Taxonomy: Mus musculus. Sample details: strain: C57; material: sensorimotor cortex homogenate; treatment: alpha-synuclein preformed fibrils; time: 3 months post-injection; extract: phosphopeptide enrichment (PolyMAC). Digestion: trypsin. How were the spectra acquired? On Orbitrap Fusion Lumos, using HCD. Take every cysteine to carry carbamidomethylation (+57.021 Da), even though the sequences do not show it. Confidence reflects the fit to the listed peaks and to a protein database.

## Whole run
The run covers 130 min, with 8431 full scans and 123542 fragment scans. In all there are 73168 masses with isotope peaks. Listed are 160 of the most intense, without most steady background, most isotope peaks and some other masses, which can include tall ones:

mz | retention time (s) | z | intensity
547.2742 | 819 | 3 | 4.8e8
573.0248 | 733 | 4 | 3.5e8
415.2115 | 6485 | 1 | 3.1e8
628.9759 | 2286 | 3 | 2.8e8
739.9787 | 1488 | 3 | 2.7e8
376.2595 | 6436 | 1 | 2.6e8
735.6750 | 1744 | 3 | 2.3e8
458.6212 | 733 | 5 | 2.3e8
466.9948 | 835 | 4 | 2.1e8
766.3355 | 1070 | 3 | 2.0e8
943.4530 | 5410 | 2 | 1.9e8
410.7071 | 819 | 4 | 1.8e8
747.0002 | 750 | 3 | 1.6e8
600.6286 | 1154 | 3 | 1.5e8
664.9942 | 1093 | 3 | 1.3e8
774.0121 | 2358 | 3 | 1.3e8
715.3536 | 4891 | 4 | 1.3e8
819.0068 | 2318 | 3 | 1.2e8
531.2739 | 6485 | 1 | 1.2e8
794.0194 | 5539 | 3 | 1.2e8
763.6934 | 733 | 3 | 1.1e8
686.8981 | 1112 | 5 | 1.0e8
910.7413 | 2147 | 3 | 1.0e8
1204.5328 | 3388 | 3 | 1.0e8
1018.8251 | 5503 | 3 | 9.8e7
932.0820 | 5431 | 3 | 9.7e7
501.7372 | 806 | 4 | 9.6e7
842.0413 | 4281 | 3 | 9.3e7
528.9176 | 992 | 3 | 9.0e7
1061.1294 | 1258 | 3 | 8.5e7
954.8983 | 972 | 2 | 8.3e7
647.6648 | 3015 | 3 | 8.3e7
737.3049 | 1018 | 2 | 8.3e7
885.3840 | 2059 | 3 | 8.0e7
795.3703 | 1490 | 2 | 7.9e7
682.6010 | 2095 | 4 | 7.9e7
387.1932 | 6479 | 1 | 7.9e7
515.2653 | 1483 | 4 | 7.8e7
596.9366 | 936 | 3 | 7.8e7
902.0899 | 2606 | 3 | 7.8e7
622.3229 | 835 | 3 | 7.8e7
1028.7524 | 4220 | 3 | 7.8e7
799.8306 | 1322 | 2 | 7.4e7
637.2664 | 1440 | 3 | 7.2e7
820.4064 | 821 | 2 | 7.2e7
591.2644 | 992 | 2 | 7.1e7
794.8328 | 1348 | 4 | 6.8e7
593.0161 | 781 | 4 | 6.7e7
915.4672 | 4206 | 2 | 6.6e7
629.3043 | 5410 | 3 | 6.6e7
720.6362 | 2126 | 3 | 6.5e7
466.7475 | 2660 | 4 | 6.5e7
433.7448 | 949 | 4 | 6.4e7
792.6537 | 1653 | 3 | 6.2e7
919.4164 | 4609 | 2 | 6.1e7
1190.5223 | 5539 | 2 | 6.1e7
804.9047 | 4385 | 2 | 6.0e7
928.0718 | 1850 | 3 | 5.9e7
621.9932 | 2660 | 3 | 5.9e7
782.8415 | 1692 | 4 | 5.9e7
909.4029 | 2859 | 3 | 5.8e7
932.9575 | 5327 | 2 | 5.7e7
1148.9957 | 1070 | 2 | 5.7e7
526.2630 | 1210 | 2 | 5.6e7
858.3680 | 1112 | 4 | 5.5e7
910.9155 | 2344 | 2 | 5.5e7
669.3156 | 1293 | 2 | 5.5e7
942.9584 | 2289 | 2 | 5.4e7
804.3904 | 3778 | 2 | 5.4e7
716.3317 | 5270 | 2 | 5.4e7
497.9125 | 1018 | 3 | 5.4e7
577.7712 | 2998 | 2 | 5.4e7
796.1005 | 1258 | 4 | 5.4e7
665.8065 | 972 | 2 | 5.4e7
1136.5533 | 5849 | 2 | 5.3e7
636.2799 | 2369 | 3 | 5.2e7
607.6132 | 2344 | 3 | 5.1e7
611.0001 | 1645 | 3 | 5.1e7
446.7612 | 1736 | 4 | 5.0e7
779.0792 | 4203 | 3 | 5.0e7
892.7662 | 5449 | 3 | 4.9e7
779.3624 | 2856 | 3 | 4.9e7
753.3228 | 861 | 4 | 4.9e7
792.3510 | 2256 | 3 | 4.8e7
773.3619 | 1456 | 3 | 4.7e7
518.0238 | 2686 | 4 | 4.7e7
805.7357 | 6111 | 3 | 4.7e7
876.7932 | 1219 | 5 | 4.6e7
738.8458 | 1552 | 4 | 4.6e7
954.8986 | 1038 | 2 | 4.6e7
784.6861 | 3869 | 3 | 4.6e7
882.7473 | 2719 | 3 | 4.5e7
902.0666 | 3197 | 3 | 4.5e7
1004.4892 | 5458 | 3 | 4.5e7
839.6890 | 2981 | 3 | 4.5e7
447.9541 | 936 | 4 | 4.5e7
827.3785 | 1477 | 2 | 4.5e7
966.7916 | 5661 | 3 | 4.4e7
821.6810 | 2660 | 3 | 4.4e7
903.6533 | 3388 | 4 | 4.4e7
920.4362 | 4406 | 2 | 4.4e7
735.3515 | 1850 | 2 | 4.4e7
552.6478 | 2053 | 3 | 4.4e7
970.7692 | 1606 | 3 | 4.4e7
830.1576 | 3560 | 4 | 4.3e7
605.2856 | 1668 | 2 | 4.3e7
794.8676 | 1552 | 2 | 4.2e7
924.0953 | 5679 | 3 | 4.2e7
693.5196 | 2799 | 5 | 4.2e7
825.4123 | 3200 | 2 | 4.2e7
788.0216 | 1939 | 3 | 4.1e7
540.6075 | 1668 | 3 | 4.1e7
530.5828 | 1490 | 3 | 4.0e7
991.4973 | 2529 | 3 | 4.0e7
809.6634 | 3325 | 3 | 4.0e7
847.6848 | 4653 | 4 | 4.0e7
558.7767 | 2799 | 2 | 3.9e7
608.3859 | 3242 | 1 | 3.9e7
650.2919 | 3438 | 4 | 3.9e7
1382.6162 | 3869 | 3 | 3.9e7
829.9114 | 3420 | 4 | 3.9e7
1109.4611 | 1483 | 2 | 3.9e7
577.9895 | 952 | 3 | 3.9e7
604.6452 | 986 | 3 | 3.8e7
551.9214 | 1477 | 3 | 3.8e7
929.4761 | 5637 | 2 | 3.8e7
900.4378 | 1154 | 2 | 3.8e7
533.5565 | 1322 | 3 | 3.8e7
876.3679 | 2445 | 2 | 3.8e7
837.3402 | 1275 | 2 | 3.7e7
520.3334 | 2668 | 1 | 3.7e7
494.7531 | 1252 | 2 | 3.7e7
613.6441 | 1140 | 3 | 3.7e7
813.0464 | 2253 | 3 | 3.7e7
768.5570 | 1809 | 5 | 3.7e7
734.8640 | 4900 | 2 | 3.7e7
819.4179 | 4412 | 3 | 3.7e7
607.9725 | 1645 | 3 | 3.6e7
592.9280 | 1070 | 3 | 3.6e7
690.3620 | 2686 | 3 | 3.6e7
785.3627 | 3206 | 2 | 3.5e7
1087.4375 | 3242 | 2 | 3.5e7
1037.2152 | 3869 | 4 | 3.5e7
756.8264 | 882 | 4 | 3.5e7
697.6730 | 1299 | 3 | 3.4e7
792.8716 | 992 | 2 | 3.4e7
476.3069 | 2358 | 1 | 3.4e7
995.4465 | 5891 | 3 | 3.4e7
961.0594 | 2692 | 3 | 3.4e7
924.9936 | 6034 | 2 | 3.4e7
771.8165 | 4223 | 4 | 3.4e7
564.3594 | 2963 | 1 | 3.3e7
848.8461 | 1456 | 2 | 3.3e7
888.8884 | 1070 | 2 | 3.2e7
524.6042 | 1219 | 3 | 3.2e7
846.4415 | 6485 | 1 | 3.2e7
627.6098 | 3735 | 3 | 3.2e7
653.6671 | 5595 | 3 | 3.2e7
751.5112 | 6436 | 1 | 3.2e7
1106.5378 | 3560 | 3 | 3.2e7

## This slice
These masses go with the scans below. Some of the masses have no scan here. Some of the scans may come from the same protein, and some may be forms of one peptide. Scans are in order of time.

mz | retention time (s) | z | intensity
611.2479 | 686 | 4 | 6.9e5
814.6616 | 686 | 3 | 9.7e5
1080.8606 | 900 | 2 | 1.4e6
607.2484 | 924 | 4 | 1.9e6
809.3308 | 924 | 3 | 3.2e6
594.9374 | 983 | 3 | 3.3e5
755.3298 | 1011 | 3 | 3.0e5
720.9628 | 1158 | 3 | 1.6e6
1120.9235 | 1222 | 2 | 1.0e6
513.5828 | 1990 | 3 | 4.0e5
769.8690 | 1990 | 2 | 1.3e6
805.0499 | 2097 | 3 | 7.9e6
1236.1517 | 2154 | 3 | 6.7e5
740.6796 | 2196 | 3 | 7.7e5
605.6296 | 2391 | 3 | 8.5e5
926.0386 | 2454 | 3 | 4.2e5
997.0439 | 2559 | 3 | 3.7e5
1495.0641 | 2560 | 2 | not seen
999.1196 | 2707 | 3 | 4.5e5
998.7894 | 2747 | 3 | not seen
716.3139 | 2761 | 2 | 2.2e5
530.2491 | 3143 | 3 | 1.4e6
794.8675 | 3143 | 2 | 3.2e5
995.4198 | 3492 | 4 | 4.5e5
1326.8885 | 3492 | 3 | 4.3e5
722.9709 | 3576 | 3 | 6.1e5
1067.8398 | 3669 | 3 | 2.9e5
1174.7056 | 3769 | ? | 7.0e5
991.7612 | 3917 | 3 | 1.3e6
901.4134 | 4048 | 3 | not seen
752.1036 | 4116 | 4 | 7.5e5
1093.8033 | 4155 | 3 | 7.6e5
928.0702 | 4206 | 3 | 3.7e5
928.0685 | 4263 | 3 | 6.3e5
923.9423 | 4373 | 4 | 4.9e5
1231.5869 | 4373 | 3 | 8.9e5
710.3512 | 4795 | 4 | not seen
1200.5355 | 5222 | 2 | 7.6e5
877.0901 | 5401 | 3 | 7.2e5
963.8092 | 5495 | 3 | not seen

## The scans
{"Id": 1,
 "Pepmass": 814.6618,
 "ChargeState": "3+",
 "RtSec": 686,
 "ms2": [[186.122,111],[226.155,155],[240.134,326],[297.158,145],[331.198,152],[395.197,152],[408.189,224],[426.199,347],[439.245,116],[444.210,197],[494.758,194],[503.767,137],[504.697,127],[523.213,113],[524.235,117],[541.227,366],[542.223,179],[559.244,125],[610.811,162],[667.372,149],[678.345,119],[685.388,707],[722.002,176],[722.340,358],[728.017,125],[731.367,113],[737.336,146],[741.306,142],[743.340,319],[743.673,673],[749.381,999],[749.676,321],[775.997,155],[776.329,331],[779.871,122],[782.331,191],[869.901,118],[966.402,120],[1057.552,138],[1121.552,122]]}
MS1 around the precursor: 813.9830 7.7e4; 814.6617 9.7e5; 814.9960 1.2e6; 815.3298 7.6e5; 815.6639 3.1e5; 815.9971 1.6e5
Candidates, best first:
- EGKEDEAS(+79.97)T(+79.97)DVDEKPKETM(+15.99)K - 0.90
From: Monocarboxylate transporter 1 (Slc16a1, P53986)
Peaks accounted for: 297.158 = b(3)-18, 331.198 = y(3)-64, 395.197 = y(3), 426.199 = b(4)-18, 439.245 = y(7)^2+, 444.210 = b(4), 494.758 = y(8)-18^2+, 503.767 = y(8)^2+, 524.235 = y(4), 541.227 = b(5)-18, 610.811 = y(10)^2+, 685.388 = y(6)-64, 741.306 = b(7)-18, 749.381 = y(6), 1057.552 = y(9)-64, 1121.552 = y(9)

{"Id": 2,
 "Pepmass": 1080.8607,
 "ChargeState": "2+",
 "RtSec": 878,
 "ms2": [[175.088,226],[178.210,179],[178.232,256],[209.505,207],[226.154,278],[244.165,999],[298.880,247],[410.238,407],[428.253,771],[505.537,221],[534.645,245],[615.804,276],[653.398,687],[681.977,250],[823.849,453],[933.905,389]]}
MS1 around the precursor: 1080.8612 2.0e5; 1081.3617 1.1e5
Candidates, best first:
- AMGDEDS(+79.97)GDS(+79.97)DTS(+79.97)PKPSPK - 0.30
- AMGDEDSGDS(+79.97)DT(+79.97)S(+79.97)PKPSPK - 0.10
- AMGDEDS(+79.97)GDSDT(+79.97)S(+79.97)PKPSPK - 0.05
From: Disks large-associated protein 1 (Dlgap1, Q9D415), if the peptide is right
Peaks accounted for (top candidate): 175.088 = a(2), 226.154 = y(2)-18, 244.165 = y(2), 410.238 = y(4)-18, 428.253 = y(4), 653.398 = y(6)

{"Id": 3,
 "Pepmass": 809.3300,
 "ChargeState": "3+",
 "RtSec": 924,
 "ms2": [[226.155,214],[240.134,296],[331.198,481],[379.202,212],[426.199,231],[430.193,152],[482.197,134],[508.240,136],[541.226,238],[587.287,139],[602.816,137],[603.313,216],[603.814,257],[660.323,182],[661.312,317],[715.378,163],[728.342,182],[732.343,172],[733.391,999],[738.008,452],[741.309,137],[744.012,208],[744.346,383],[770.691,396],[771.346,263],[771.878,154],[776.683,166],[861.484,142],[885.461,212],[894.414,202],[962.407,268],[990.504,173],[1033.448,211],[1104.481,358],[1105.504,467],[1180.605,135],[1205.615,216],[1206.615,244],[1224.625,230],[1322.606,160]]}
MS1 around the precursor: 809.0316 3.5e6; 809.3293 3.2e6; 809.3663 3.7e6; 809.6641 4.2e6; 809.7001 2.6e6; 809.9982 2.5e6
Compared with scan 1, this peptide measures about 16.00 Da lighter. Shifted by that mass, divided by the ion's charge: that scan's y(3) to 379.202, y(4) to 508.240, y(6) to 733.391, y(10)^2+ to 602.816.
Candidates, best first:
- EGKEDEAS(+79.97)T(+79.97)DVDEKPKETMK - 0.90
From: Monocarboxylate transporter 1 (Slc16a1, P53986)
Peaks accounted for: 379.202 = y(3), 426.199 = b(4)-18, 430.193 = int(GKED), 508.240 = y(4), 541.226 = b(5)-18, 587.287 = int(PKETM), 602.816 = y(10)^2+, 660.323 = y(11)^2+, 715.378 = y(6)-18, 733.391 = y(6), 741.309 = b(7)-18, 861.484 = y(7)

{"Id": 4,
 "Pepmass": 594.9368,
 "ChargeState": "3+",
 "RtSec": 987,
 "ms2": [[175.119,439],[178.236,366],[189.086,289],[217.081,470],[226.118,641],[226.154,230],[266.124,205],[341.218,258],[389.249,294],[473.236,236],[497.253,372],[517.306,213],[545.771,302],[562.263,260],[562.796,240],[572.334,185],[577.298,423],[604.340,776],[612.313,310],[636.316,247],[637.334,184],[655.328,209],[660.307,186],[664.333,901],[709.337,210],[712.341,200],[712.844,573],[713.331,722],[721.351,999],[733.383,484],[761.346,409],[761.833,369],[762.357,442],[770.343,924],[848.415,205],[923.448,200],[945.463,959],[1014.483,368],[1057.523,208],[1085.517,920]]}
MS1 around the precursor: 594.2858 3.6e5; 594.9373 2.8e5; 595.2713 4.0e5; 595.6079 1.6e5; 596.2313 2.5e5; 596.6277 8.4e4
Candidates, best first:
- GSVNGGKAS(+79.97)PDESQTLR - 0.99
From: Disks large-associated protein 1 (Dlgap1, Q9D415)
Peaks accounted for: 175.119 = y(1), 189.086 = int(ES-28), 217.081 = int(ES), 226.118 = b(3)-18, 389.249 = y(3), 473.236 = y(8)^2+, 517.306 = y(4), 604.340 = y(5), 664.333 = y(13)-98^2+, 713.331 = y(13)^2+, 721.351 = y(14)-98^2+, 733.383 = y(6), 761.346 = y(14)-18^2+, 761.833 = y(14)-17^2+, 770.343 = y(14)^2+, 848.415 = y(7), 945.463 = y(8), 1014.483 = y(9)-98, 1085.517 = y(10)-98

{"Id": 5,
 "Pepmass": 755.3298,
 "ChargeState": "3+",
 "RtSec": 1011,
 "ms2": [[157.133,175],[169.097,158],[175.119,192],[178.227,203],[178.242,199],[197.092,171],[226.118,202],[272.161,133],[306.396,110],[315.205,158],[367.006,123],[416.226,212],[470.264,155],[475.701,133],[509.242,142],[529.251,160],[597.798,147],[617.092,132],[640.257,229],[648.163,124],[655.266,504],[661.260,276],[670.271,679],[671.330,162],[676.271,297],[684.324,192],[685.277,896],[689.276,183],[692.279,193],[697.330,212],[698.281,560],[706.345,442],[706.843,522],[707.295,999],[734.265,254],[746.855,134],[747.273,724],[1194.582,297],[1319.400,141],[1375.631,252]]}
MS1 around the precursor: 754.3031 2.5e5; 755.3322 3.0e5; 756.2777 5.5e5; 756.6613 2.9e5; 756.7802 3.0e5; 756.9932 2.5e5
Candidates, best first: no confident match

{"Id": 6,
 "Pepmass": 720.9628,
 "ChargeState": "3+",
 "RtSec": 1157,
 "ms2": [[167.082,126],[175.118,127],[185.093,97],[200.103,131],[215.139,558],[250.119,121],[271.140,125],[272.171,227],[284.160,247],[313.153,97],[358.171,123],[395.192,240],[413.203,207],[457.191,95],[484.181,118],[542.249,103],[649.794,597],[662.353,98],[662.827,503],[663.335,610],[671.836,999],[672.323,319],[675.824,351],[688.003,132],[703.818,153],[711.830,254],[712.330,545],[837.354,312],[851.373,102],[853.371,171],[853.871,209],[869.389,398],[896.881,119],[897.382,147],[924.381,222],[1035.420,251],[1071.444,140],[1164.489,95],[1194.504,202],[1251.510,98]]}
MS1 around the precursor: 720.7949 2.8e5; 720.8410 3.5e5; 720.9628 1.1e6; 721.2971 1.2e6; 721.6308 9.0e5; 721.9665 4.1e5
Candidates, best first:
- AAQSPQQHSSGDPTEEES(+79.97)PV - 0.65
- AAQSPQQHSSGDPT(+79.97)EEESPV - 0.15
From: Monocarboxylate transporter 1 (Slc16a1, P53986), if the peptide is right
Peaks accounted for (top candidate): 215.139 = y(2), 271.140 = b(3), 284.160 = y(3)-98, 313.153 = int(QSP), 358.171 = b(4), 413.203 = y(4)-98, 457.191 = int(PTEE), 542.249 = y(5)-98, 853.371 = y(16)-98^2+, 853.871 = y(16)-98^2+ isotope, 869.389 = y(8)-98, 896.881 = y(17)-98^2+, 897.382 = y(17)-98^2+ isotope, 1194.504 = b(12)

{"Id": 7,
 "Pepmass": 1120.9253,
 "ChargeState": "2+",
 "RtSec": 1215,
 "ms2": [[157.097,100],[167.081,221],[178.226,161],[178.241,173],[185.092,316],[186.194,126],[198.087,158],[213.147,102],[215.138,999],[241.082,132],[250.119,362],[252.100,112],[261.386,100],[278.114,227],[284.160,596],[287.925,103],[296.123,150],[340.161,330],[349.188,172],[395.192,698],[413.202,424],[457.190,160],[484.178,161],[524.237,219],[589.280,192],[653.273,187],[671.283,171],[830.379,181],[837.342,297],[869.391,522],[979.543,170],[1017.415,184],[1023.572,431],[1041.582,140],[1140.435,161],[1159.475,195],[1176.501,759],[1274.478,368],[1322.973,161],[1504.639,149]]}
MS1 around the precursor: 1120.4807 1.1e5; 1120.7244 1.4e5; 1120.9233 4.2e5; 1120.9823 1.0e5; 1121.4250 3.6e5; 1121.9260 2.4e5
Candidates, best first:
- AAQS(+79.97)PQQHSSGDPTEEES(+79.97)PV - 0.75
- AAQS(+79.97)PQQHSSGDPT(+79.97)EEESPV - 0.10
From: Monocarboxylate transporter 1 (Slc16a1, P53986)
Peaks accounted for (top candidate): 215.138 = y(2), 284.160 = y(3)-98, 340.161 = b(4)-98, 413.202 = y(4)-98, 457.190 = int(PTEE), 671.283 = y(6)-98, 830.379 = b(8)-98, 869.391 = y(8)-98, 1159.475 = b(11), 1176.501 = b(12)-98, 1274.478 = b(12)

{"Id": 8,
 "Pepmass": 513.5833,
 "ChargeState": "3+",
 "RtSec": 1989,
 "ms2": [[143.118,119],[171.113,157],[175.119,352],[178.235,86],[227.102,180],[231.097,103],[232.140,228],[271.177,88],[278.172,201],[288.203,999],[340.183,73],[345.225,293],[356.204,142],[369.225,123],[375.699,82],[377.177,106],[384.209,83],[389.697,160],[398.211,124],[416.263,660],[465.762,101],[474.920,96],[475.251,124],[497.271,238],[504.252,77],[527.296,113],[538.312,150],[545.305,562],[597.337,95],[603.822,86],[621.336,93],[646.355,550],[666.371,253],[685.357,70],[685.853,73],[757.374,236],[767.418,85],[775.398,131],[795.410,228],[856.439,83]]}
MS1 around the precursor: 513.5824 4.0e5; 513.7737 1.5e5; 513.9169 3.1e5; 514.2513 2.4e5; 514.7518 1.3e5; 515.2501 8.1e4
Candidates, best first:
- AQRLS(+79.97)QETEALGR - 0.99
From: Nucleobindin-1 (Nucb1, Q02819)
Peaks accounted for: 143.118 = int(LG-28), 171.113 = int(LG), 175.119 = y(1), 231.097 = int(ET), 232.140 = y(2), 345.225 = y(3), 356.204 = b(3), 398.211 = b(7)-98^2+, 416.263 = y(4), 527.296 = y(5)-18, 538.312 = b(5)-98, 545.305 = y(5), 621.336 = y(11)-98^2+, 646.355 = y(6), 666.371 = b(6)-98, 685.357 = y(12)-98^2+, 685.853 = y(12)-98^2+ isotope, 775.398 = y(7), 795.410 = b(7)-98

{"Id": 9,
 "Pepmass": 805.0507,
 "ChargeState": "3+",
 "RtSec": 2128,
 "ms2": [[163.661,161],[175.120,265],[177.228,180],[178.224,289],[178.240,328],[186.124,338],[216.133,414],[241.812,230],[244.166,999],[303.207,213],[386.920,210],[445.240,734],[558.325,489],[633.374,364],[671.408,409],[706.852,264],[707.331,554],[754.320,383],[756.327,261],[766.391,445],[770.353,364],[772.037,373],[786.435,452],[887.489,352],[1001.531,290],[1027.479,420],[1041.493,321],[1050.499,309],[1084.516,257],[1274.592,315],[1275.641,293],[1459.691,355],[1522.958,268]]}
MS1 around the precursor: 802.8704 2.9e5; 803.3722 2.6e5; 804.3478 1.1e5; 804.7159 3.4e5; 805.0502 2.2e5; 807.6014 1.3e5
Candidates, best first:
- SKESLQEAGKS(+79.97)DANTDLIGGSPK isolated at M+1 - 0.65
- SKES(+79.97)LQEAGKSDANTDLIGGSPK isolated at M+1 - 0.30
From: Monocarboxylate transporter 1 (Slc16a1, P53986)
Peaks accounted for (top candidate): 186.124 = int(GK), 216.133 = b(2), 244.166 = y(2), 445.240 = y(5), 558.325 = y(6), 671.408 = y(7), 754.320 = b(14)-18^2+, 770.353 = y(15)^2+, 786.435 = y(8), 887.489 = y(9), 1001.531 = y(10), 1084.516 = b(22)-98^2+

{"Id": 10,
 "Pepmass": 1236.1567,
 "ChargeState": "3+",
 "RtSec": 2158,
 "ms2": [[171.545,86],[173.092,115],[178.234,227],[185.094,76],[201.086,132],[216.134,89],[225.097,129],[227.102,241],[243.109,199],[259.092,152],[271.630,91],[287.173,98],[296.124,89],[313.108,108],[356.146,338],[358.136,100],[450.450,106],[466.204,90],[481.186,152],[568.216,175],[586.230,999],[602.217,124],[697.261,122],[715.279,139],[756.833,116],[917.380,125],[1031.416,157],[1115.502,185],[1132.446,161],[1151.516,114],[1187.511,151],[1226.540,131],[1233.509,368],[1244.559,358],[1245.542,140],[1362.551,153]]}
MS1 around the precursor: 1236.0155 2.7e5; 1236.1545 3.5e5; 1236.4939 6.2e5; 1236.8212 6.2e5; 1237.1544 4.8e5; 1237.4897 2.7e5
Candidates, best first:
- SKAQKENS(+79.97)MEEPEEMDSQDAETTNTTEPMDHS - 0.75
- SKAQKENSMEEPEEMDS(+79.97)QDAETTNTTEPMDHS - 0.15
From: Deubiquitinating protein VCPIP1 (Vcpip1, Q8CDG3)
Peaks accounted for (top candidate): 173.092 = int(AE-28), 201.086 = int(AE), 216.134 = b(2), 225.097 = y(2)-18, 227.102 = int(EP), 243.109 = y(2), 259.092 = int(EE), 287.173 = b(3), 356.146 = int(EEP), 358.136 = y(3), 481.186 = int(PMDH), 568.216 = y(5)-18, 586.230 = y(5), 602.217 = int(PEEMD), 697.261 = y(6)-18, 715.279 = y(6), 917.380 = y(8), 1031.416 = y(9), 1115.502 = b(10)-98, 1132.446 = y(10), 1233.509 = y(11), 1244.559 = b(11)-98, 1362.551 = y(12)

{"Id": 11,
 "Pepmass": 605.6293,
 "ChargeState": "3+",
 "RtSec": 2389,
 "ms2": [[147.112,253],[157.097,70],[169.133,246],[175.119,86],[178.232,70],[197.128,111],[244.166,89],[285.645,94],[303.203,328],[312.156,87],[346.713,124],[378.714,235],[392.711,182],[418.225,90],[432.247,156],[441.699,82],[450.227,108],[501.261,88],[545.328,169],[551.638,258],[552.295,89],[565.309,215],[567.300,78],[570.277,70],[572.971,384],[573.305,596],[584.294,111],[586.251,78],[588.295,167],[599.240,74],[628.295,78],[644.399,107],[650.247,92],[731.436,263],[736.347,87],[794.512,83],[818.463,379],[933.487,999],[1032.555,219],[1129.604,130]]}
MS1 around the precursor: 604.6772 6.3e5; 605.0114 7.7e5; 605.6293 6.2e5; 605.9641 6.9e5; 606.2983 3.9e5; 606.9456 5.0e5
Candidates, best first:
- RM(+15.99)S(+79.97)KSPVDSSVLEGVK - 0.90
- RM(+15.99)SKS(+79.97)PVDSSVLEGVK - 0.10
From: PEX5-related protein (Pex5l, Q8C437)
Peaks accounted for (top candidate): 147.112 = y(1), 157.097 = int(GV), 169.133 = int(PV-28), 197.128 = int(PV), 303.203 = y(3), 312.156 = int(PVD), 392.711 = b(7)-98^2+, 432.247 = y(4), 441.699 = b(7)^2+, 450.227 = b(8)-98^2+, 501.261 = b(4)-98, 545.328 = y(5), 565.309 = y(11)^2+, 572.971 = p-98^3+, 573.305 = p-98^3+ isotope, 584.294 = p-64^3+, 586.251 = b(10)^2+, 588.295 = b(5)-98, 599.240 = b(4), 644.399 = y(6), 731.436 = y(7), 818.463 = y(8), 933.487 = y(9), 1032.555 = y(10), 1129.604 = y(11)

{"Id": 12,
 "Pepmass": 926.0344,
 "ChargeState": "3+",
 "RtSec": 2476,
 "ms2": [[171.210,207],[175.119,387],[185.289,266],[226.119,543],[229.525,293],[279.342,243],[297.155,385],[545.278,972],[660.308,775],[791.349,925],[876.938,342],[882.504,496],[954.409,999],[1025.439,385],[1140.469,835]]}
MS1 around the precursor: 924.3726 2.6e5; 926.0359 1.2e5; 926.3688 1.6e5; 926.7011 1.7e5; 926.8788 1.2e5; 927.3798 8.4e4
Candidates, best first:
- LS(+79.97)S(+79.97)AVEAQSSTESAQDAYMDGQGQR - 0.10
- LSS(+79.97)AVEAQSSTES(+79.97)AQDAYMDGQGQR - 0.10
- LSSAVEAQS(+79.97)STES(+79.97)AQDAYMDGQGQR - 0.10
- LSSAVEAQSS(+79.97)TES(+79.97)AQDAYMDGQGQR - 0.10
From: a variant or close relative of Disks large-associated protein 1 (Dlgap1, Q9D415), if the peptide is right
Peaks accounted for (top candidate): 175.119 = y(1), 545.278 = y(5), 660.308 = y(6), 791.349 = y(7), 954.409 = y(8), 1025.439 = y(9), 1140.469 = y(10)

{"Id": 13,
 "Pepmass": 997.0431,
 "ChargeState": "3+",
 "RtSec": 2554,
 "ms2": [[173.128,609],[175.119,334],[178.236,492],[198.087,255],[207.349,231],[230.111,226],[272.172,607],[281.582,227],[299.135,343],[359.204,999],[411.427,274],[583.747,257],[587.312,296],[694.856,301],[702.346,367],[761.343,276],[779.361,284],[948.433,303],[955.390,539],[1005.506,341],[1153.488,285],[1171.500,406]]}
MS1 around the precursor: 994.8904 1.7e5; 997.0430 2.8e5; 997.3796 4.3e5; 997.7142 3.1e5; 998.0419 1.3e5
Candidates, best first: none found

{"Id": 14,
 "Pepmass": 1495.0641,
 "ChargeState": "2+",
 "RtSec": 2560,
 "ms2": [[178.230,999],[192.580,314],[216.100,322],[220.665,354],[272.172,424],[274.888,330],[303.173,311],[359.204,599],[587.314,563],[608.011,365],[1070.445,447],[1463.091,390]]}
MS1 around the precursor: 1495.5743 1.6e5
Candidates, best first: no confident match

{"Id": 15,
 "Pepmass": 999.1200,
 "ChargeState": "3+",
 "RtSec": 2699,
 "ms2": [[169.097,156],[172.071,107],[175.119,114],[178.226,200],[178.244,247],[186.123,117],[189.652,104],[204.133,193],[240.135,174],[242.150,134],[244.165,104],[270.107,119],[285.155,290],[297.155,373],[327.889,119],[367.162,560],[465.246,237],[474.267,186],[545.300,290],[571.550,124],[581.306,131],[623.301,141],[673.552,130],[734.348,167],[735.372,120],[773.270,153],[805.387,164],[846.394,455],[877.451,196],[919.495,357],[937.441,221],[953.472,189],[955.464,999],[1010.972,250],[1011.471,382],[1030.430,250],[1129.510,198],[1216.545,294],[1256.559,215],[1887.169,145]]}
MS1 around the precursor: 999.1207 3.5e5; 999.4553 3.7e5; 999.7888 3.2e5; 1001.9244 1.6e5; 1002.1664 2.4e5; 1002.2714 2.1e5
Candidates, best first:
- GNLQPAPAQPPGDPAAQAS(+79.97)VSN(+0.98)GEDAGGGVGK - 0.90
From: Ubiquitin domain-containing protein UBFD1 (Ubfd1, Q78JW9)
Peaks accounted for: 172.071 = b(2), 186.123 = y(2)-18, 204.133 = y(2), 240.135 = int(APA), 270.107 = int(PGD), 285.155 = b(3), 297.155 = int(QPA), 367.162 = int(PPGD), 465.246 = int(PAPAQ), 474.267 = y(6), 545.300 = y(7), 581.306 = b(6), 846.394 = y(10), 877.451 = b(9), 1129.510 = y(13)-18, 1216.545 = y(14)-98

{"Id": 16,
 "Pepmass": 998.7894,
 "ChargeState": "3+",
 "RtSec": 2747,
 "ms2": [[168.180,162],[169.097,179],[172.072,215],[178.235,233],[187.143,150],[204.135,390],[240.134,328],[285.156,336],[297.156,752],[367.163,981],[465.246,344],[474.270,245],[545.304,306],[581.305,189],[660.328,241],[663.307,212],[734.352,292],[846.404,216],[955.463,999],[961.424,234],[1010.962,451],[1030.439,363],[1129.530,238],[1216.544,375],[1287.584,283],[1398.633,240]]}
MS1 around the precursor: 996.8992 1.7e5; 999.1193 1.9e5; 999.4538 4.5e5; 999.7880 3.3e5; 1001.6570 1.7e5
Against scan 15, the neutral mass is about 0.99 Da lighter. The peaks in common include scan 15's b(2), b(3), b(6), y(2), y(6), y(7) and y(10).
Candidates, best first:
- GNLQPAPAQPPGDPAAQASVS(+79.97)NGEDAGGGVGK - 0.60
- GNLQPAPAQPPGDPAAQAS(+79.97)VSNGEDAGGGVGK - 0.25
From: Ubiquitin domain-containing protein UBFD1 (Ubfd1, Q78JW9)
Peaks accounted for (top candidate): 172.072 = b(2), 204.135 = y(2), 240.134 = int(APA), 285.156 = b(3), 297.156 = int(QPA), 367.163 = int(PPGD), 465.246 = int(PAPAQ), 474.270 = y(6), 545.304 = y(7), 581.305 = b(6), 660.328 = y(8), 846.404 = y(10)

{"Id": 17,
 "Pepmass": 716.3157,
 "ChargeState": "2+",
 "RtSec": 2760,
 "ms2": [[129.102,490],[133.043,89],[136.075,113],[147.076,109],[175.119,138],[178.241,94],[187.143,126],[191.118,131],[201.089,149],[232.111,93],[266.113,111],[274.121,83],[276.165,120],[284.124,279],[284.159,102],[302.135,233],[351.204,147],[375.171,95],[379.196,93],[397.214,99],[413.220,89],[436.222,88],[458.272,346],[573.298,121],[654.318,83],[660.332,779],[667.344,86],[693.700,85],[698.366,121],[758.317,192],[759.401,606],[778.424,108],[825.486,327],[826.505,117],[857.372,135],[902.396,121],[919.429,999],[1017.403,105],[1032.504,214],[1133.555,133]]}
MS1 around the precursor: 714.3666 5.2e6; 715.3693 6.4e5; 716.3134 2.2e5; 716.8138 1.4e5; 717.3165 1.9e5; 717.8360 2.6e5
Candidates, best first:
- EATLCVSDLS(+79.97)TR - 0.95
- EATLCVSDLST(+79.97)R - 0.05
From: 5-hydroxytryptamine receptor 2A (Htr2a, P35363)
Peaks accounted for (top candidate): 133.043 = Imm-C(cam), 175.119 = y(1), 201.089 = b(2), 274.121 = int(LC), 276.165 = y(2), 284.124 = b(3)-18, 302.135 = b(3), 375.171 = int(TLC), 397.214 = b(4)-18, 458.272 = y(4)-98, 573.298 = y(5)-98, 660.332 = y(6)-98, 758.317 = y(6), 759.401 = y(7)-98, 857.372 = y(7), 919.429 = y(8)-98, 1017.403 = y(8), 1032.504 = y(9)-98, 1133.555 = y(10)-98

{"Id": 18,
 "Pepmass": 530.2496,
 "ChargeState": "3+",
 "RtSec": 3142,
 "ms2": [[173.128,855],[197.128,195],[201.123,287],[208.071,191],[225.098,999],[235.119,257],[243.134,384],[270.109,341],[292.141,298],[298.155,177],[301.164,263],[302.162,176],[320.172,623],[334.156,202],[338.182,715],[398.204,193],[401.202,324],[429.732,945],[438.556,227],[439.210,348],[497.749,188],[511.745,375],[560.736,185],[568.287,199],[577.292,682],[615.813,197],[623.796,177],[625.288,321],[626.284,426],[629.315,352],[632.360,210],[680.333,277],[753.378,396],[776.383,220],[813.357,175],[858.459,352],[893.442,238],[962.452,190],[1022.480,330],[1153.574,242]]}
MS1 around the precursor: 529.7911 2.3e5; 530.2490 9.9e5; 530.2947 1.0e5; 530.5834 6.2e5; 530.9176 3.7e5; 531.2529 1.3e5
Candidates, best first:
- LSHPGHFWKS(+79.97)AEL - 0.99
From: Isoform 2 of Kinase suppressor of Ras 1 (Ksr1, Q61097-2) (or a close relative)
Peaks accounted for: 173.128 = a(2), 201.123 = b(2), 225.098 = int(SH), 235.119 = int(HP), 243.134 = y(2)-18, 292.141 = int(HPG), 320.172 = b(3)-18, 334.156 = int(FW), 338.182 = b(3), 401.202 = y(4)-98, 439.210 = int(PGHF), 577.292 = y(10)-98^2+, 615.813 = b(11)-98^2+, 625.288 = int(PGHFW), 626.284 = y(10)^2+, 629.315 = b(6), 680.333 = b(12)-98^2+, 753.378 = int(PGHFWK), 776.383 = b(7), 813.357 = y(6), 962.452 = b(8), 1153.574 = y(10)-98

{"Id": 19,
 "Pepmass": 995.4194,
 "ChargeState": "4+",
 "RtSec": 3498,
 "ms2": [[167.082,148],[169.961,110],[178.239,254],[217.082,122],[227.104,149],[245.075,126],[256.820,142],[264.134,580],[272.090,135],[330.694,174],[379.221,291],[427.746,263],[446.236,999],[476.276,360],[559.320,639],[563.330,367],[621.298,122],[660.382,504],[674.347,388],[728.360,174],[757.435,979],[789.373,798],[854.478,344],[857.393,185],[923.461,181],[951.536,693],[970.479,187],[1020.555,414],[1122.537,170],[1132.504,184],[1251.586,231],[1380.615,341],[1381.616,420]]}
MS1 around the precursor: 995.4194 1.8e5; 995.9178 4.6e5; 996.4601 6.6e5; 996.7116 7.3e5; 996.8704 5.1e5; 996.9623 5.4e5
Candidates, best first:
- TDVLGVHEAEAEEPEAGKS(+79.97)EAEDDEEDEVDDLPSSR - 0.90
From: Isoform 2 of Kinase suppressor of Ras 1 (Ksr1, Q61097-2) (or a close relative)
Peaks accounted for: 217.082 = b(2), 446.236 = y(4), 559.320 = y(5), 674.347 = y(6), 789.373 = y(7), 1122.537 = b(11), 1132.504 = y(10), 1251.586 = b(12), 1380.615 = b(13), 1381.616 = b(13) isotope

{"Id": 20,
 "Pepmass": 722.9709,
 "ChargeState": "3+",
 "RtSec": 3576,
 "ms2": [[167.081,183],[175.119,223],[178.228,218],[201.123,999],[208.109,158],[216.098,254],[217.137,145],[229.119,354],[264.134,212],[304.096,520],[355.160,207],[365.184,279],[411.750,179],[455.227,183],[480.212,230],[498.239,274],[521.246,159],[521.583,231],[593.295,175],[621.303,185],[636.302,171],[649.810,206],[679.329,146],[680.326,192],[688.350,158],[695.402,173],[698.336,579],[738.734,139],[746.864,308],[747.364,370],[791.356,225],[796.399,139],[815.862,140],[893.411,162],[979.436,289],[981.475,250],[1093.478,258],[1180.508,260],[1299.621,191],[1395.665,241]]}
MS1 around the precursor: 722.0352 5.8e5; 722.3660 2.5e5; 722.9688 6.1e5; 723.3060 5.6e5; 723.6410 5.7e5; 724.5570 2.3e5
Candidates, best first:
- GDMISQSGLSNS(+79.97)TESLDSMK - 0.45
- GDMISQSGLSNST(+79.97)ESLDSMK - 0.40
From: Disks large-associated protein 1 (Dlgap1, Q9D415)
Peaks accounted for (top candidate): 304.096 = b(3), 365.184 = y(3), 480.212 = y(4), 593.295 = y(5), 680.326 = y(6), 791.356 = y(7)-18, 979.436 = y(9)-98, 1093.478 = y(10)-98, 1180.508 = y(11)-98

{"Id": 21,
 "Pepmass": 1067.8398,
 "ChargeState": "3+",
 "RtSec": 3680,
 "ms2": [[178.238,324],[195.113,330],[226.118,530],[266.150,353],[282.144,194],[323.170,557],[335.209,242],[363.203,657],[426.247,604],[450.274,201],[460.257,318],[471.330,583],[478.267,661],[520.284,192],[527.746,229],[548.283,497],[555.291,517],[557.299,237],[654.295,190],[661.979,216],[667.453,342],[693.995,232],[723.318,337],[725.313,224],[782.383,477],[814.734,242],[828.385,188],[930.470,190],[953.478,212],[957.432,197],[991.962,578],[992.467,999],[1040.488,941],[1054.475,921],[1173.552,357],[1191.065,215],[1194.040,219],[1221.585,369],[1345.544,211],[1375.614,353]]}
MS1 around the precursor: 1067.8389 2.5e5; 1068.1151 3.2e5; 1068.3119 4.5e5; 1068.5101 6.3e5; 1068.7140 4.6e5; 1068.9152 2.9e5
Candidates, best first:
- APPPPPAPASSQKCHVVNGQGPACRAPGS(+79.97)TK - 0.30
- APPPPPAPASSQKCHVVNGQGPACRAPGST(+79.97)K - 0.20
- APPPPPAPASS(+79.97)QKCHVVNGQGPACRAPGSTK - 0.05
From: Atxn7l2 protein (Atxn7l2, Q5HZJ2), if the peptide is right
Peaks accounted for (top candidate): 266.150 = b(3), 335.209 = a(4), 363.203 = b(4), 460.257 = b(5), 557.299 = b(6)

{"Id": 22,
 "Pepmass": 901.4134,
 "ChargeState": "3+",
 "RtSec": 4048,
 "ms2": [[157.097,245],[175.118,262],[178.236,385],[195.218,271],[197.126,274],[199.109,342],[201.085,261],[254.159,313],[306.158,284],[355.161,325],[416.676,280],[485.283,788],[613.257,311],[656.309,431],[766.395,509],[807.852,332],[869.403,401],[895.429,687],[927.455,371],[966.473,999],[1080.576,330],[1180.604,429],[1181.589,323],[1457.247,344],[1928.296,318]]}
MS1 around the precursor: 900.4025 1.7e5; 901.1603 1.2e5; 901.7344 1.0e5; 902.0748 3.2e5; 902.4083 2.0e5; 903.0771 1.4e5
Candidates, best first:
- TPSELHNDNFSLS(+79.97)TIAEGSHPNVR - 0.35
- TPSELHNDNFS(+79.97)LSTIAEGSHPNVR - 0.25
- TPS(+79.97)ELHNDNFSLSTIAEGSHPNVR - 0.20
From: Chondroitin sulfate proteoglycan 5 (Cspg5, Q71M36)
Peaks accounted for (top candidate): 175.118 = y(1), 199.109 = b(2), 201.085 = int(AE), 485.283 = y(4), 613.257 = b(11)-17^2+, 766.395 = y(7), 895.429 = y(8), 966.473 = y(9), 1180.604 = y(11)

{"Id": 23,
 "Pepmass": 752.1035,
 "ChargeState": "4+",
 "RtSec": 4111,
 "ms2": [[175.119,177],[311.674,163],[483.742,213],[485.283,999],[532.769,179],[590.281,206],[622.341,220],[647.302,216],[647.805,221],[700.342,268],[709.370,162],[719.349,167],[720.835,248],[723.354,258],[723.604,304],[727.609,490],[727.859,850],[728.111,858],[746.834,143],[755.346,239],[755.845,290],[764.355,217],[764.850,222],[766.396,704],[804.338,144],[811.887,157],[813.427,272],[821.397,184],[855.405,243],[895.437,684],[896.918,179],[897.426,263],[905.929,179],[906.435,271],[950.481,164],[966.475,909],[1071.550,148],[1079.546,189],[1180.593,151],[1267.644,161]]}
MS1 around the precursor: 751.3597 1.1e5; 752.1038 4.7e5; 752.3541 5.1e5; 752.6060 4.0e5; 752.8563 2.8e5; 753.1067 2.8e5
Candidates, best first:
- FRT(+79.97)PSELHNDNFSLSTIAEGSHPNVR - 0.65
- FRTPS(+79.97)ELHNDNFSLSTIAEGSHPNVR - 0.35
From: Chondroitin sulfate proteoglycan 5 (Cspg5, Q71M36)
Peaks accounted for (top candidate): 175.119 = y(1), 311.674 = y(5)^2+, 483.742 = y(9)^2+, 485.283 = y(4), 532.769 = b(9)-98^2+, 590.281 = b(10)-98^2+, 622.341 = y(5), 647.302 = b(11)-98^2+, 647.805 = b(11)-98^2+ isotope, 700.342 = b(6)-98, 709.370 = y(6), 720.835 = b(12)-98^2+, 727.609 = p-98^4+, 727.859 = p-98^4+ isotope, 728.111 = p-98^4+ 2nd isotope, 764.355 = b(13)-98^2+, 764.850 = b(13)-98^2+ isotope, 766.396 = y(7), 804.338 = b(13)-18^2+, 813.427 = b(7)-98, 895.437 = y(8), 950.481 = b(8)-98, 966.475 = y(9), 1079.546 = y(10), 1180.593 = y(11), 1267.644 = y(12)

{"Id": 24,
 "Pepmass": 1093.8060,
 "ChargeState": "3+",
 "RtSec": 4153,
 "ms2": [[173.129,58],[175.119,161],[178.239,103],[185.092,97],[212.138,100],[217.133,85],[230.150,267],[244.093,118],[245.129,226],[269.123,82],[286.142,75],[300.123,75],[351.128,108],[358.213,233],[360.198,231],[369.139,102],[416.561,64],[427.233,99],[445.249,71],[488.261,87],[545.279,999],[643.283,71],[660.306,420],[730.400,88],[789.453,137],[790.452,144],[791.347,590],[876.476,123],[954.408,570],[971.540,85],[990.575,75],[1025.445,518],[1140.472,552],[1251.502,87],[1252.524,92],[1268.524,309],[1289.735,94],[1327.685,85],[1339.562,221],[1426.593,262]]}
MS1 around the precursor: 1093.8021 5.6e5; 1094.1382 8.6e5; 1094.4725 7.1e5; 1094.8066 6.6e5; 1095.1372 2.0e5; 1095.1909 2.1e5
Candidates, best first:
- TTTKPFISITAQS(+79.97)S(+79.97)TESAQDAYMDGQGQR - 0.20
- TTTKPFISIT(+79.97)AQS(+79.97)STESAQDAYMDGQGQR - 0.20
- TTTKPFISIT(+79.97)AQSS(+79.97)TESAQDAYMDGQGQR - 0.20
- TTTKPFISITAQS(+79.97)ST(+79.97)ESAQDAYMDGQGQR - 0.10
From: Disks large-associated protein 1 (Dlgap1, Q9D415), if the peptide is right
Peaks accounted for (top candidate): 175.119 = y(1), 185.092 = b(2)-18, 212.138 = int(TK-18), 217.133 = int(PF-28), 230.150 = int(TK), 244.093 = int(QD), 245.129 = int(PF), 286.142 = b(3)-18, 358.213 = int(PFI), 360.198 = y(3), 488.261 = y(4), 545.279 = y(5), 643.283 = y(6)-17, 660.306 = y(6), 789.453 = b(7), 791.347 = y(7), 876.476 = b(8), 954.408 = y(8), 1025.445 = y(9), 1140.472 = y(10), 1251.502 = y(11)-17, 1268.524 = y(11), 1339.562 = y(12), 1426.593 = y(13)

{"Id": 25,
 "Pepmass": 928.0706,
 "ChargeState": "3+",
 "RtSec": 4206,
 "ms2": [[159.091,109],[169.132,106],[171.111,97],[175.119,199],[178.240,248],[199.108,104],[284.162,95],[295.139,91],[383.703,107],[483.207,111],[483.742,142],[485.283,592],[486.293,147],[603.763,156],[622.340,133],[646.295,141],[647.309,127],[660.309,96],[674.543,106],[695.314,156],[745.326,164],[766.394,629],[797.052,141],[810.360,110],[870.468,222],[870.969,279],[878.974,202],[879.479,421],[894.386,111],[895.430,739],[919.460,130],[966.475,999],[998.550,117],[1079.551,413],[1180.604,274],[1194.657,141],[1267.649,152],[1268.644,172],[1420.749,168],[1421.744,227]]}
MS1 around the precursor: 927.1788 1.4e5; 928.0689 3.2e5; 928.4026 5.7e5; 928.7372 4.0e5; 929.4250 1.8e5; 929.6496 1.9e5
Candidates, best first:
- TPS(+79.97)ELHNDNFS(+79.97)LSTIAEGSHPNVR - 0.60
- T(+79.97)PSELHNDNFS(+79.97)LSTIAEGSHPNVR - 0.10
- TPSELHNDNFS(+79.97)LS(+79.97)TIAEGSHPNVR - 0.10
From: Chondroitin sulfate proteoglycan 5 (Cspg5, Q71M36), if the peptide is right
Peaks accounted for (top candidate): 171.111 = a(2), 175.119 = y(1), 199.108 = b(2), 383.703 = y(7)^2+, 483.742 = y(9)^2+, 485.283 = y(4), 622.340 = y(5), 647.309 = b(6)-98, 766.394 = y(7), 894.386 = y(23)^3+, 895.430 = y(8), 966.475 = y(9), 1079.551 = y(10), 1180.604 = y(11), 1267.649 = y(12), 1268.644 = y(12) isotope

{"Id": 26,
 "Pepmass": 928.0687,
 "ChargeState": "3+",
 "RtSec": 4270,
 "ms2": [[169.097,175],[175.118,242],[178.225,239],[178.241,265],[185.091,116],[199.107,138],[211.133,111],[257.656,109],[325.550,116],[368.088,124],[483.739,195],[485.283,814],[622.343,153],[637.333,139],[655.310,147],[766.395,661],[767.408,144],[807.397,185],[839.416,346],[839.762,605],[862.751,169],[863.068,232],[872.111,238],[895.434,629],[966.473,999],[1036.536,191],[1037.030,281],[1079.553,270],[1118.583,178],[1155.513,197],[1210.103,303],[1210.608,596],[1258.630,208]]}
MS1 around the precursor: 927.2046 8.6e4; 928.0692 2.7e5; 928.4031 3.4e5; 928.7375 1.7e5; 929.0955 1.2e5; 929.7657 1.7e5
Candidates, best first:
- TPSELHNDNFS(+79.97)LS(+79.97)TIAEGSHPNVR - 0.30
- TPS(+79.97)ELHNDNFS(+79.97)LSTIAEGSHPNVR - 0.20
- TPS(+79.97)ELHNDNFSLS(+79.97)TIAEGSHPNVR - 0.15
- TPSELHNDNFS(+79.97)LST(+79.97)IAEGSHPNVR - 0.05
From: Chondroitin sulfate proteoglycan 5 (Cspg5, Q71M36), if the peptide is right
Peaks accounted for (top candidate): 175.118 = y(1), 185.091 = int(PS), 199.107 = b(2), 483.739 = y(9)^2+, 485.283 = y(4), 622.343 = y(5), 766.395 = y(7), 895.434 = y(8), 966.473 = y(9), 1079.553 = y(10), 1155.513 = b(10)

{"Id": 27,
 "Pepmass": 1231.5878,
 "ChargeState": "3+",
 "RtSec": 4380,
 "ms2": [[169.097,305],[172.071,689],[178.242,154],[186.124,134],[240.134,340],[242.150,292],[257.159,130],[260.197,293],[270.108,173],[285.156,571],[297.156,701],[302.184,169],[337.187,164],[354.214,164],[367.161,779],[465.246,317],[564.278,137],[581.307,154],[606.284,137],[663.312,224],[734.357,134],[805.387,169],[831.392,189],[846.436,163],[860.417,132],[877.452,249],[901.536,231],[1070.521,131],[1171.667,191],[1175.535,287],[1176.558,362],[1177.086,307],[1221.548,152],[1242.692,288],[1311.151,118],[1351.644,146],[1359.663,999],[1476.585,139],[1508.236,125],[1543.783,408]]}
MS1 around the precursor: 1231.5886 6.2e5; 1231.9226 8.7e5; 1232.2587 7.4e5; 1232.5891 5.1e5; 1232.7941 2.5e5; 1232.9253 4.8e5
Against scan 15, this peptide measures about 697.40 Da heavier. Shared peaks include scan 15's b(2), b(3), b(6) and b(9). Shifted by that mass: that scan's y(2) to 901.536 (y(8) here), y(6) to 1171.667 (y(12) here), y(7) to 1242.692 (y(13) here), y(10) to 1543.783 (y(16) here).
Candidates, best first:
- GNLQPAPAQPPGDPAAQAS(+79.97)VSN(+0.98)GEDAGGGVGKELVDLK - 0.85
From: Ubiquitin domain-containing protein UBFD1 (Ubfd1, Q78JW9)
Peaks accounted for: 169.097 = int(PA), 172.071 = b(2), 186.124 = int(GK), 240.134 = int(APA), 242.150 = int(LQ), 257.159 = a(3), 260.197 = y(2), 270.108 = int(PGD), 285.156 = b(3), 297.156 = int(QPA), 337.187 = int(PAPA), 367.161 = int(PPGD), 465.246 = int(PAPAQ), 564.278 = b(6)-17, 581.307 = b(6), 860.417 = b(9)-17, 877.452 = b(9), 901.536 = y(8), 1171.667 = y(12), 1242.692 = y(13), 1359.663 = y(29)-98^2+, 1543.783 = y(16)

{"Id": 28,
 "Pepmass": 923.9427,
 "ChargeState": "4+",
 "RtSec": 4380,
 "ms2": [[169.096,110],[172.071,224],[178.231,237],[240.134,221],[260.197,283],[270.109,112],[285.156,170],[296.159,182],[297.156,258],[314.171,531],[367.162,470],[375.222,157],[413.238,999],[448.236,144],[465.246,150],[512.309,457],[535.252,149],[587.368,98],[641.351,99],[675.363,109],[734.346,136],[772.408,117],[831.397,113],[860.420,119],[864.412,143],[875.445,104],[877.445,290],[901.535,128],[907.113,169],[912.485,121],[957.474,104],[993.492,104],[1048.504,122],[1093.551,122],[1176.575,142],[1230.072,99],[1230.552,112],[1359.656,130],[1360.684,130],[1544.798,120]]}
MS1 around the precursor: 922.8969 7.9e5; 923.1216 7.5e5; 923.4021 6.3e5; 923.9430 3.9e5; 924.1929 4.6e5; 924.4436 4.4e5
Same neutral mass as scan 27, at another charge and at about the same time. Recurring here: scan 27's b(2), b(3), b(9), y(2) and y(8).
Candidates, best first:
- GNLQPAPAQPPGDPAAQAS(+79.97)VSN(+0.98)GEDAGGGVGKELVDLK - 0.55
From: Ubiquitin domain-containing protein UBFD1 (Ubfd1, Q78JW9), if the peptide is right
Peaks accounted for: 172.071 = b(2), 240.134 = int(APA), 260.197 = y(2), 270.109 = int(PGD), 285.156 = b(3), 297.156 = int(QPA), 367.162 = int(PPGD), 375.222 = y(3), 465.246 = int(PAPAQ), 535.252 = int(PPGDPA), 587.368 = y(5), 772.408 = y(16)^2+, 860.420 = b(9)-17, 864.412 = y(18)-18^2+, 877.445 = b(9), 901.535 = y(8), 957.474 = b(10)-17, 1176.575 = y(25)-98^2+, 1359.656 = y(29)-98^2+

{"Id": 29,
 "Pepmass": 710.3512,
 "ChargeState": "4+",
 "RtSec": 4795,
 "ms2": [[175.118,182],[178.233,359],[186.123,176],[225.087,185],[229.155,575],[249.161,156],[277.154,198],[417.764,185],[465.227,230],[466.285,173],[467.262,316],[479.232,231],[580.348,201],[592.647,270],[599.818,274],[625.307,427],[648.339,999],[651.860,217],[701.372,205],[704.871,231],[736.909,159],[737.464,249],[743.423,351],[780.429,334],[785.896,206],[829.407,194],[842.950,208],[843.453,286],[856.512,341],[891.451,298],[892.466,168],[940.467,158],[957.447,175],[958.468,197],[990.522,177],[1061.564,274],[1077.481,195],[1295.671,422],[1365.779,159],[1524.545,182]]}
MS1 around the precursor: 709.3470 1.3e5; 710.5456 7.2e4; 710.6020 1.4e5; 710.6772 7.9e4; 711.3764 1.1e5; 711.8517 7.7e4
Candidates, best first:
- GSIS(+79.97)KDCNLVYLIPHAVGSSEDLKR - 0.50
- GS(+79.97)ISKDCNLVYLIPHAVGSSEDLKR - 0.40
From: D(1A) dopamine receptor (Drd1, Q61616)
Peaks accounted for (top candidate): 175.118 = y(1), 479.232 = b(9)-98^2+, 599.818 = y(11)^2+, 648.339 = y(12)^2+, 704.871 = y(13)^2+, 842.950 = y(15)^2+, 843.453 = y(15)^2+ isotope, 891.451 = y(8), 957.447 = b(9)-98, 990.522 = y(9), 1061.564 = y(10), 1295.671 = y(12)

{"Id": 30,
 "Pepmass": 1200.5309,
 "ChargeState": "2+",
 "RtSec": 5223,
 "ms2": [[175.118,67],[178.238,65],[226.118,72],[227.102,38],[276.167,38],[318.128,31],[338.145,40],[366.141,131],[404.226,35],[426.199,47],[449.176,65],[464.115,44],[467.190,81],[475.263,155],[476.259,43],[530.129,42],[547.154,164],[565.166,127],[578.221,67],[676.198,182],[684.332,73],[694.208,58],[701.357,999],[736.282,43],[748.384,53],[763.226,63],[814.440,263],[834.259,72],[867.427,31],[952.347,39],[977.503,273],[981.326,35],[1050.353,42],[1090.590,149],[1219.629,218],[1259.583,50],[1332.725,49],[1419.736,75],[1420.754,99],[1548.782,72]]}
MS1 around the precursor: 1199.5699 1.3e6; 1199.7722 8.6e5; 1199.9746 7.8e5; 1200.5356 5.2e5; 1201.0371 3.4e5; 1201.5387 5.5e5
Candidates, best first:
- (-17.03)-QNS(+79.97)ATESAESIEIYIPEAQTR - 0.98
From: Disks large-associated protein 1 (Dlgap1, Q9D415)
Peaks accounted for: 175.118 = y(1), 227.102 = int(PE), 276.167 = y(2), 318.128 = int(TES), 366.141 = b(4)-98, 404.226 = y(3), 426.199 = int(PEAQ), 464.115 = b(4), 467.190 = b(5)-98, 475.263 = y(4), 547.154 = b(5)-18, 565.166 = b(5), 676.198 = b(6)-18, 684.332 = y(6)-17, 694.208 = b(6), 701.357 = y(6), 763.226 = b(7)-18, 814.440 = y(7), 834.259 = b(8)-18, 977.503 = y(8), 981.326 = b(9), 1050.353 = b(10)-18, 1090.590 = y(9), 1219.629 = y(10), 1332.725 = y(11), 1419.736 = y(12), 1548.782 = y(13)

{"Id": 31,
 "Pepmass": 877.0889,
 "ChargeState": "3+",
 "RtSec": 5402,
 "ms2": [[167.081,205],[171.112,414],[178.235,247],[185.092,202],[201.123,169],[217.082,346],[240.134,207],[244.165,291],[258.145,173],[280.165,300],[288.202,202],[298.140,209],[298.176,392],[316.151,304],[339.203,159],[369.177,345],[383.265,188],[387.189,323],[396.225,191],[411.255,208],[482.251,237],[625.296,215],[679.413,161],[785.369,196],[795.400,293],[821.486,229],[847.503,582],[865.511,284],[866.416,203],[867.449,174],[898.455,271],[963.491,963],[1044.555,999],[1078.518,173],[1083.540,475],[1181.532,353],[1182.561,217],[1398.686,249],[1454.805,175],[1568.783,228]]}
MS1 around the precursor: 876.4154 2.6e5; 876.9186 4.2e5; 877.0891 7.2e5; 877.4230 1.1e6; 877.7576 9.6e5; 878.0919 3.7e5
Candidates, best first:
- AVSEVS(+79.97)INRSLDSLDPAGLLTS(+79.97)PK - 0.30
- AVSEVSINRSLDS(+79.97)LDPAGLLTS(+79.97)PK - 0.25
- AVSEVSINRS(+79.97)LDSLDPAGLLTS(+79.97)PK - 0.20
From: Disks large-associated protein 1 (Dlgap1, Q9D415), if the peptide is right
Peaks accounted for (top candidate): 171.112 = b(2), 240.134 = b(3)-18, 244.165 = y(2), 258.145 = b(3), 298.140 = int(VSE-18), 316.151 = int(VSE), 339.203 = int(PAGL), 369.177 = b(4)-18, 387.189 = b(4), 482.251 = y(9)^2+, 625.296 = y(5), 795.400 = y(7), 865.511 = y(9)-98, 963.491 = y(9), 1078.518 = y(10), 1568.783 = b(15)-98

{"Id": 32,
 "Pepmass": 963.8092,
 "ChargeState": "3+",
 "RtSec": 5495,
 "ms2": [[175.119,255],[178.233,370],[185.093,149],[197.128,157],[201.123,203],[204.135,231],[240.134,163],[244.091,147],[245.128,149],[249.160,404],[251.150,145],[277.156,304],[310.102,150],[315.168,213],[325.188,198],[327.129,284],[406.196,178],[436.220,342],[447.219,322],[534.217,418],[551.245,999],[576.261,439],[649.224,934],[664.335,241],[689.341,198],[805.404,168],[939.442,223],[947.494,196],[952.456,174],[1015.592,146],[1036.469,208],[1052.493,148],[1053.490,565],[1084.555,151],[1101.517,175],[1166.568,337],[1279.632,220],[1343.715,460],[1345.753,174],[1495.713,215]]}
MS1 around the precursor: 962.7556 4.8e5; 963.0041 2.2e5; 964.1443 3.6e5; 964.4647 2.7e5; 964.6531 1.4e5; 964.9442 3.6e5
Candidates, best first:
- PIQS(+79.97)SLYRQLTQDLLNSYIENEGK - 0.40
- PIQSS(+79.97)LYRQLTQDLLNSYIENEGK - 0.30
- PIQSSLY(+79.97)RQLTQDLLNSYIENEGK - 0.10
From: Heat shock 70 kDa protein 4L (Hspa4l, P48722)
Peaks accounted for (top candidate): 204.135 = y(2), 315.168 = y(3)-18, 406.196 = int(YIE), 447.219 = y(4), 576.261 = y(5), 689.341 = y(6), 939.442 = y(8), 1036.469 = y(9)-17, 1053.490 = y(9), 1166.568 = y(10), 1279.632 = y(11), 1495.713 = b(12)

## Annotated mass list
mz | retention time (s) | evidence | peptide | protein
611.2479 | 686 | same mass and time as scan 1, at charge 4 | EGKEDEAS(+79.97)T(+79.97)DVDEKPKETM(+15.99)K | Slc16a1
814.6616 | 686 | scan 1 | EGKEDEAS(+79.97)T(+79.97)DVDEKPKETM(+15.99)K | Slc16a1
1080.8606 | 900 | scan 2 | AMGDEDS(+79.97)GDS(+79.97)DTS(+79.97)PKPSPK (only a guess) | Dlgap1, if the peptide is right
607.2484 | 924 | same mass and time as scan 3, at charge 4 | EGKEDEAS(+79.97)T(+79.97)DVDEKPKETMK | Slc16a1
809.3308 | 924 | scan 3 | EGKEDEAS(+79.97)T(+79.97)DVDEKPKETMK | Slc16a1
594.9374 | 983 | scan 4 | GSVNGGKAS(+79.97)PDESQTLR | Dlgap1
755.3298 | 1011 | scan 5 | unknown | -
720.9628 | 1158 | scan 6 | AAQSPQQHSSGDPTEEES(+79.97)PV (uncertain) | Slc16a1, if the peptide is right
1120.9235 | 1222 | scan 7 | AAQS(+79.97)PQQHSSGDPTEEES(+79.97)PV (site uncertain) | Slc16a1
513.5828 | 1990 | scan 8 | AQRLS(+79.97)QETEALGR | Nucb1
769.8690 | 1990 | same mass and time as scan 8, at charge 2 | AQRLS(+79.97)QETEALGR | Nucb1
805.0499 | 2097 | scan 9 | SKESLQEAGKS(+79.97)DANTDLIGGSPK isolated at M+1 (site uncertain) | Slc16a1
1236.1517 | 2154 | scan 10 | SKAQKENS(+79.97)MEEPEEMDSQDAETTNTTEPMDHS (site uncertain) | Vcpip1
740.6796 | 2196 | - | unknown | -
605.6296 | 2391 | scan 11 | RM(+15.99)S(+79.97)KSPVDSSVLEGVK (site uncertain) | Pex5l
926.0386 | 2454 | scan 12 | LS(+79.97)S(+79.97)AVEAQSSTESAQDAYMDGQGQR (only a guess) | a variant or close relative of Dlgap1, if the peptide is right
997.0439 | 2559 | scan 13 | unknown | -
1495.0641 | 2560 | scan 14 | unknown | -
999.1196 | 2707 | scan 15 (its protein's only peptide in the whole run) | GNLQPAPAQPPGDPAAQAS(+79.97)VSN(+0.98)GEDAGGGVGK | Ubfd1 (rests on one peptide)
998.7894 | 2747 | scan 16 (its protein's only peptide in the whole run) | GNLQPAPAQPPGDPAAQASVS(+79.97)NGEDAGGGVGK (site uncertain) | Ubfd1 (rests on one peptide)
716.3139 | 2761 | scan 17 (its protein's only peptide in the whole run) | EATLCVSDLS(+79.97)TR (site uncertain) | Htr2a (rests on one peptide)
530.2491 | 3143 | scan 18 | LSHPGHFWKS(+79.97)AEL | Ksr1 (or a close relative)
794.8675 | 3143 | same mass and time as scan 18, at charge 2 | LSHPGHFWKS(+79.97)AEL | Ksr1 (or a close relative)
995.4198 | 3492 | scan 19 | TDVLGVHEAEAEEPEAGKS(+79.97)EAEDDEEDEVDDLPSSR | Ksr1 (or a close relative)
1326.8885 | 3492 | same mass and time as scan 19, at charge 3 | TDVLGVHEAEAEEPEAGKS(+79.97)EAEDDEEDEVDDLPSSR | Ksr1 (or a close relative)
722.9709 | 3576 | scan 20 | GDMISQSGLSNS(+79.97)TESLDSMK (site uncertain) | Dlgap1
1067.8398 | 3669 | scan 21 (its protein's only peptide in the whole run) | APPPPPAPASSQKCHVVNGQGPACRAPGS(+79.97)TK (only a guess) | Atxn7l2, if the peptide is right (rests on one peptide)
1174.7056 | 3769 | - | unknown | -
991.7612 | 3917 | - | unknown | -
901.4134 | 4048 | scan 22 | TPSELHNDNFSLS(+79.97)TIAEGSHPNVR (site uncertain) | Cspg5
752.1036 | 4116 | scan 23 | FRT(+79.97)PSELHNDNFSLSTIAEGSHPNVR (site uncertain) | Cspg5
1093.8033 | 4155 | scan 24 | TTTKPFISITAQS(+79.97)S(+79.97)TESAQDAYMDGQGQR (only a guess) | Dlgap1, if the peptide is right
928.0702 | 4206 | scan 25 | TPS(+79.97)ELHNDNFS(+79.97)LSTIAEGSHPNVR (uncertain) | Cspg5, if the peptide is right
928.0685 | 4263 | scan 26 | TPSELHNDNFS(+79.97)LS(+79.97)TIAEGSHPNVR (only a guess) | Cspg5, if the peptide is right
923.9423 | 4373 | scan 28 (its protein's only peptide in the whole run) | GNLQPAPAQPPGDPAAQAS(+79.97)VSN(+0.98)GEDAGGGVGKELVDLK (uncertain) | Ubfd1, if the peptide is right (rests on one peptide)
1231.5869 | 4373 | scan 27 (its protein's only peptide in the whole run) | GNLQPAPAQPPGDPAAQAS(+79.97)VSN(+0.98)GEDAGGGVGKELVDLK | Ubfd1 (rests on one peptide)
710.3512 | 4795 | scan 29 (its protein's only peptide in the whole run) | GSIS(+79.97)KDCNLVYLIPHAVGSSEDLKR (site uncertain) | Drd1 (rests on one peptide)
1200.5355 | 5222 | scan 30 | (-17.03)-QNS(+79.97)ATESAESIEIYIPEAQTR | Dlgap1
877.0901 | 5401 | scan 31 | AVSEVS(+79.97)INRSLDSLDPAGLLTS(+79.97)PK (only a guess) | Dlgap1, if the peptide is right
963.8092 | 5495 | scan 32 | PIQS(+79.97)SLYRQLTQDLLNSYIENEGK (site uncertain) | Hspa4l

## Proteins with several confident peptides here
- Scans 1, 3, 7 and 9: 3 peptides of Monocarboxylate transporter 1 (Slc16a1, P53986). These scans cover residues 210-232 and 454-493 of its 493 residues. Scan 6 may belong here too.
- Scans 4, 20 and 30: 3 peptides of Disks large-associated protein 1 (Dlgap1, Q9D415). These scans cover residues 161-177, 594-613 and 971-991 of its 992 residues. Scans 2, 12, 24 and 31 may belong here too.
- Scans 15, 16 and 27: 2 peptides of Ubiquitin domain-containing protein UBFD1 (Ubfd1, Q78JW9). These scans cover residues 111-148 of its 368 residues. Scan 28 may belong here too.
- Scans 18 and 19: 2 peptides of Isoform 2 of Kinase suppressor of Ras 1 (Ksr1, Q61097-2). These scans cover residues 514-549 and 851-863 of its 863 residues. Each could also come from a close relative.
- Scans 22 and 23: 2 peptides of Chondroitin sulfate proteoglycan 5 (Cspg5, Q71M36). These scans cover residues 463-488 of its 566 residues. Scans 25 and 26 may belong here too.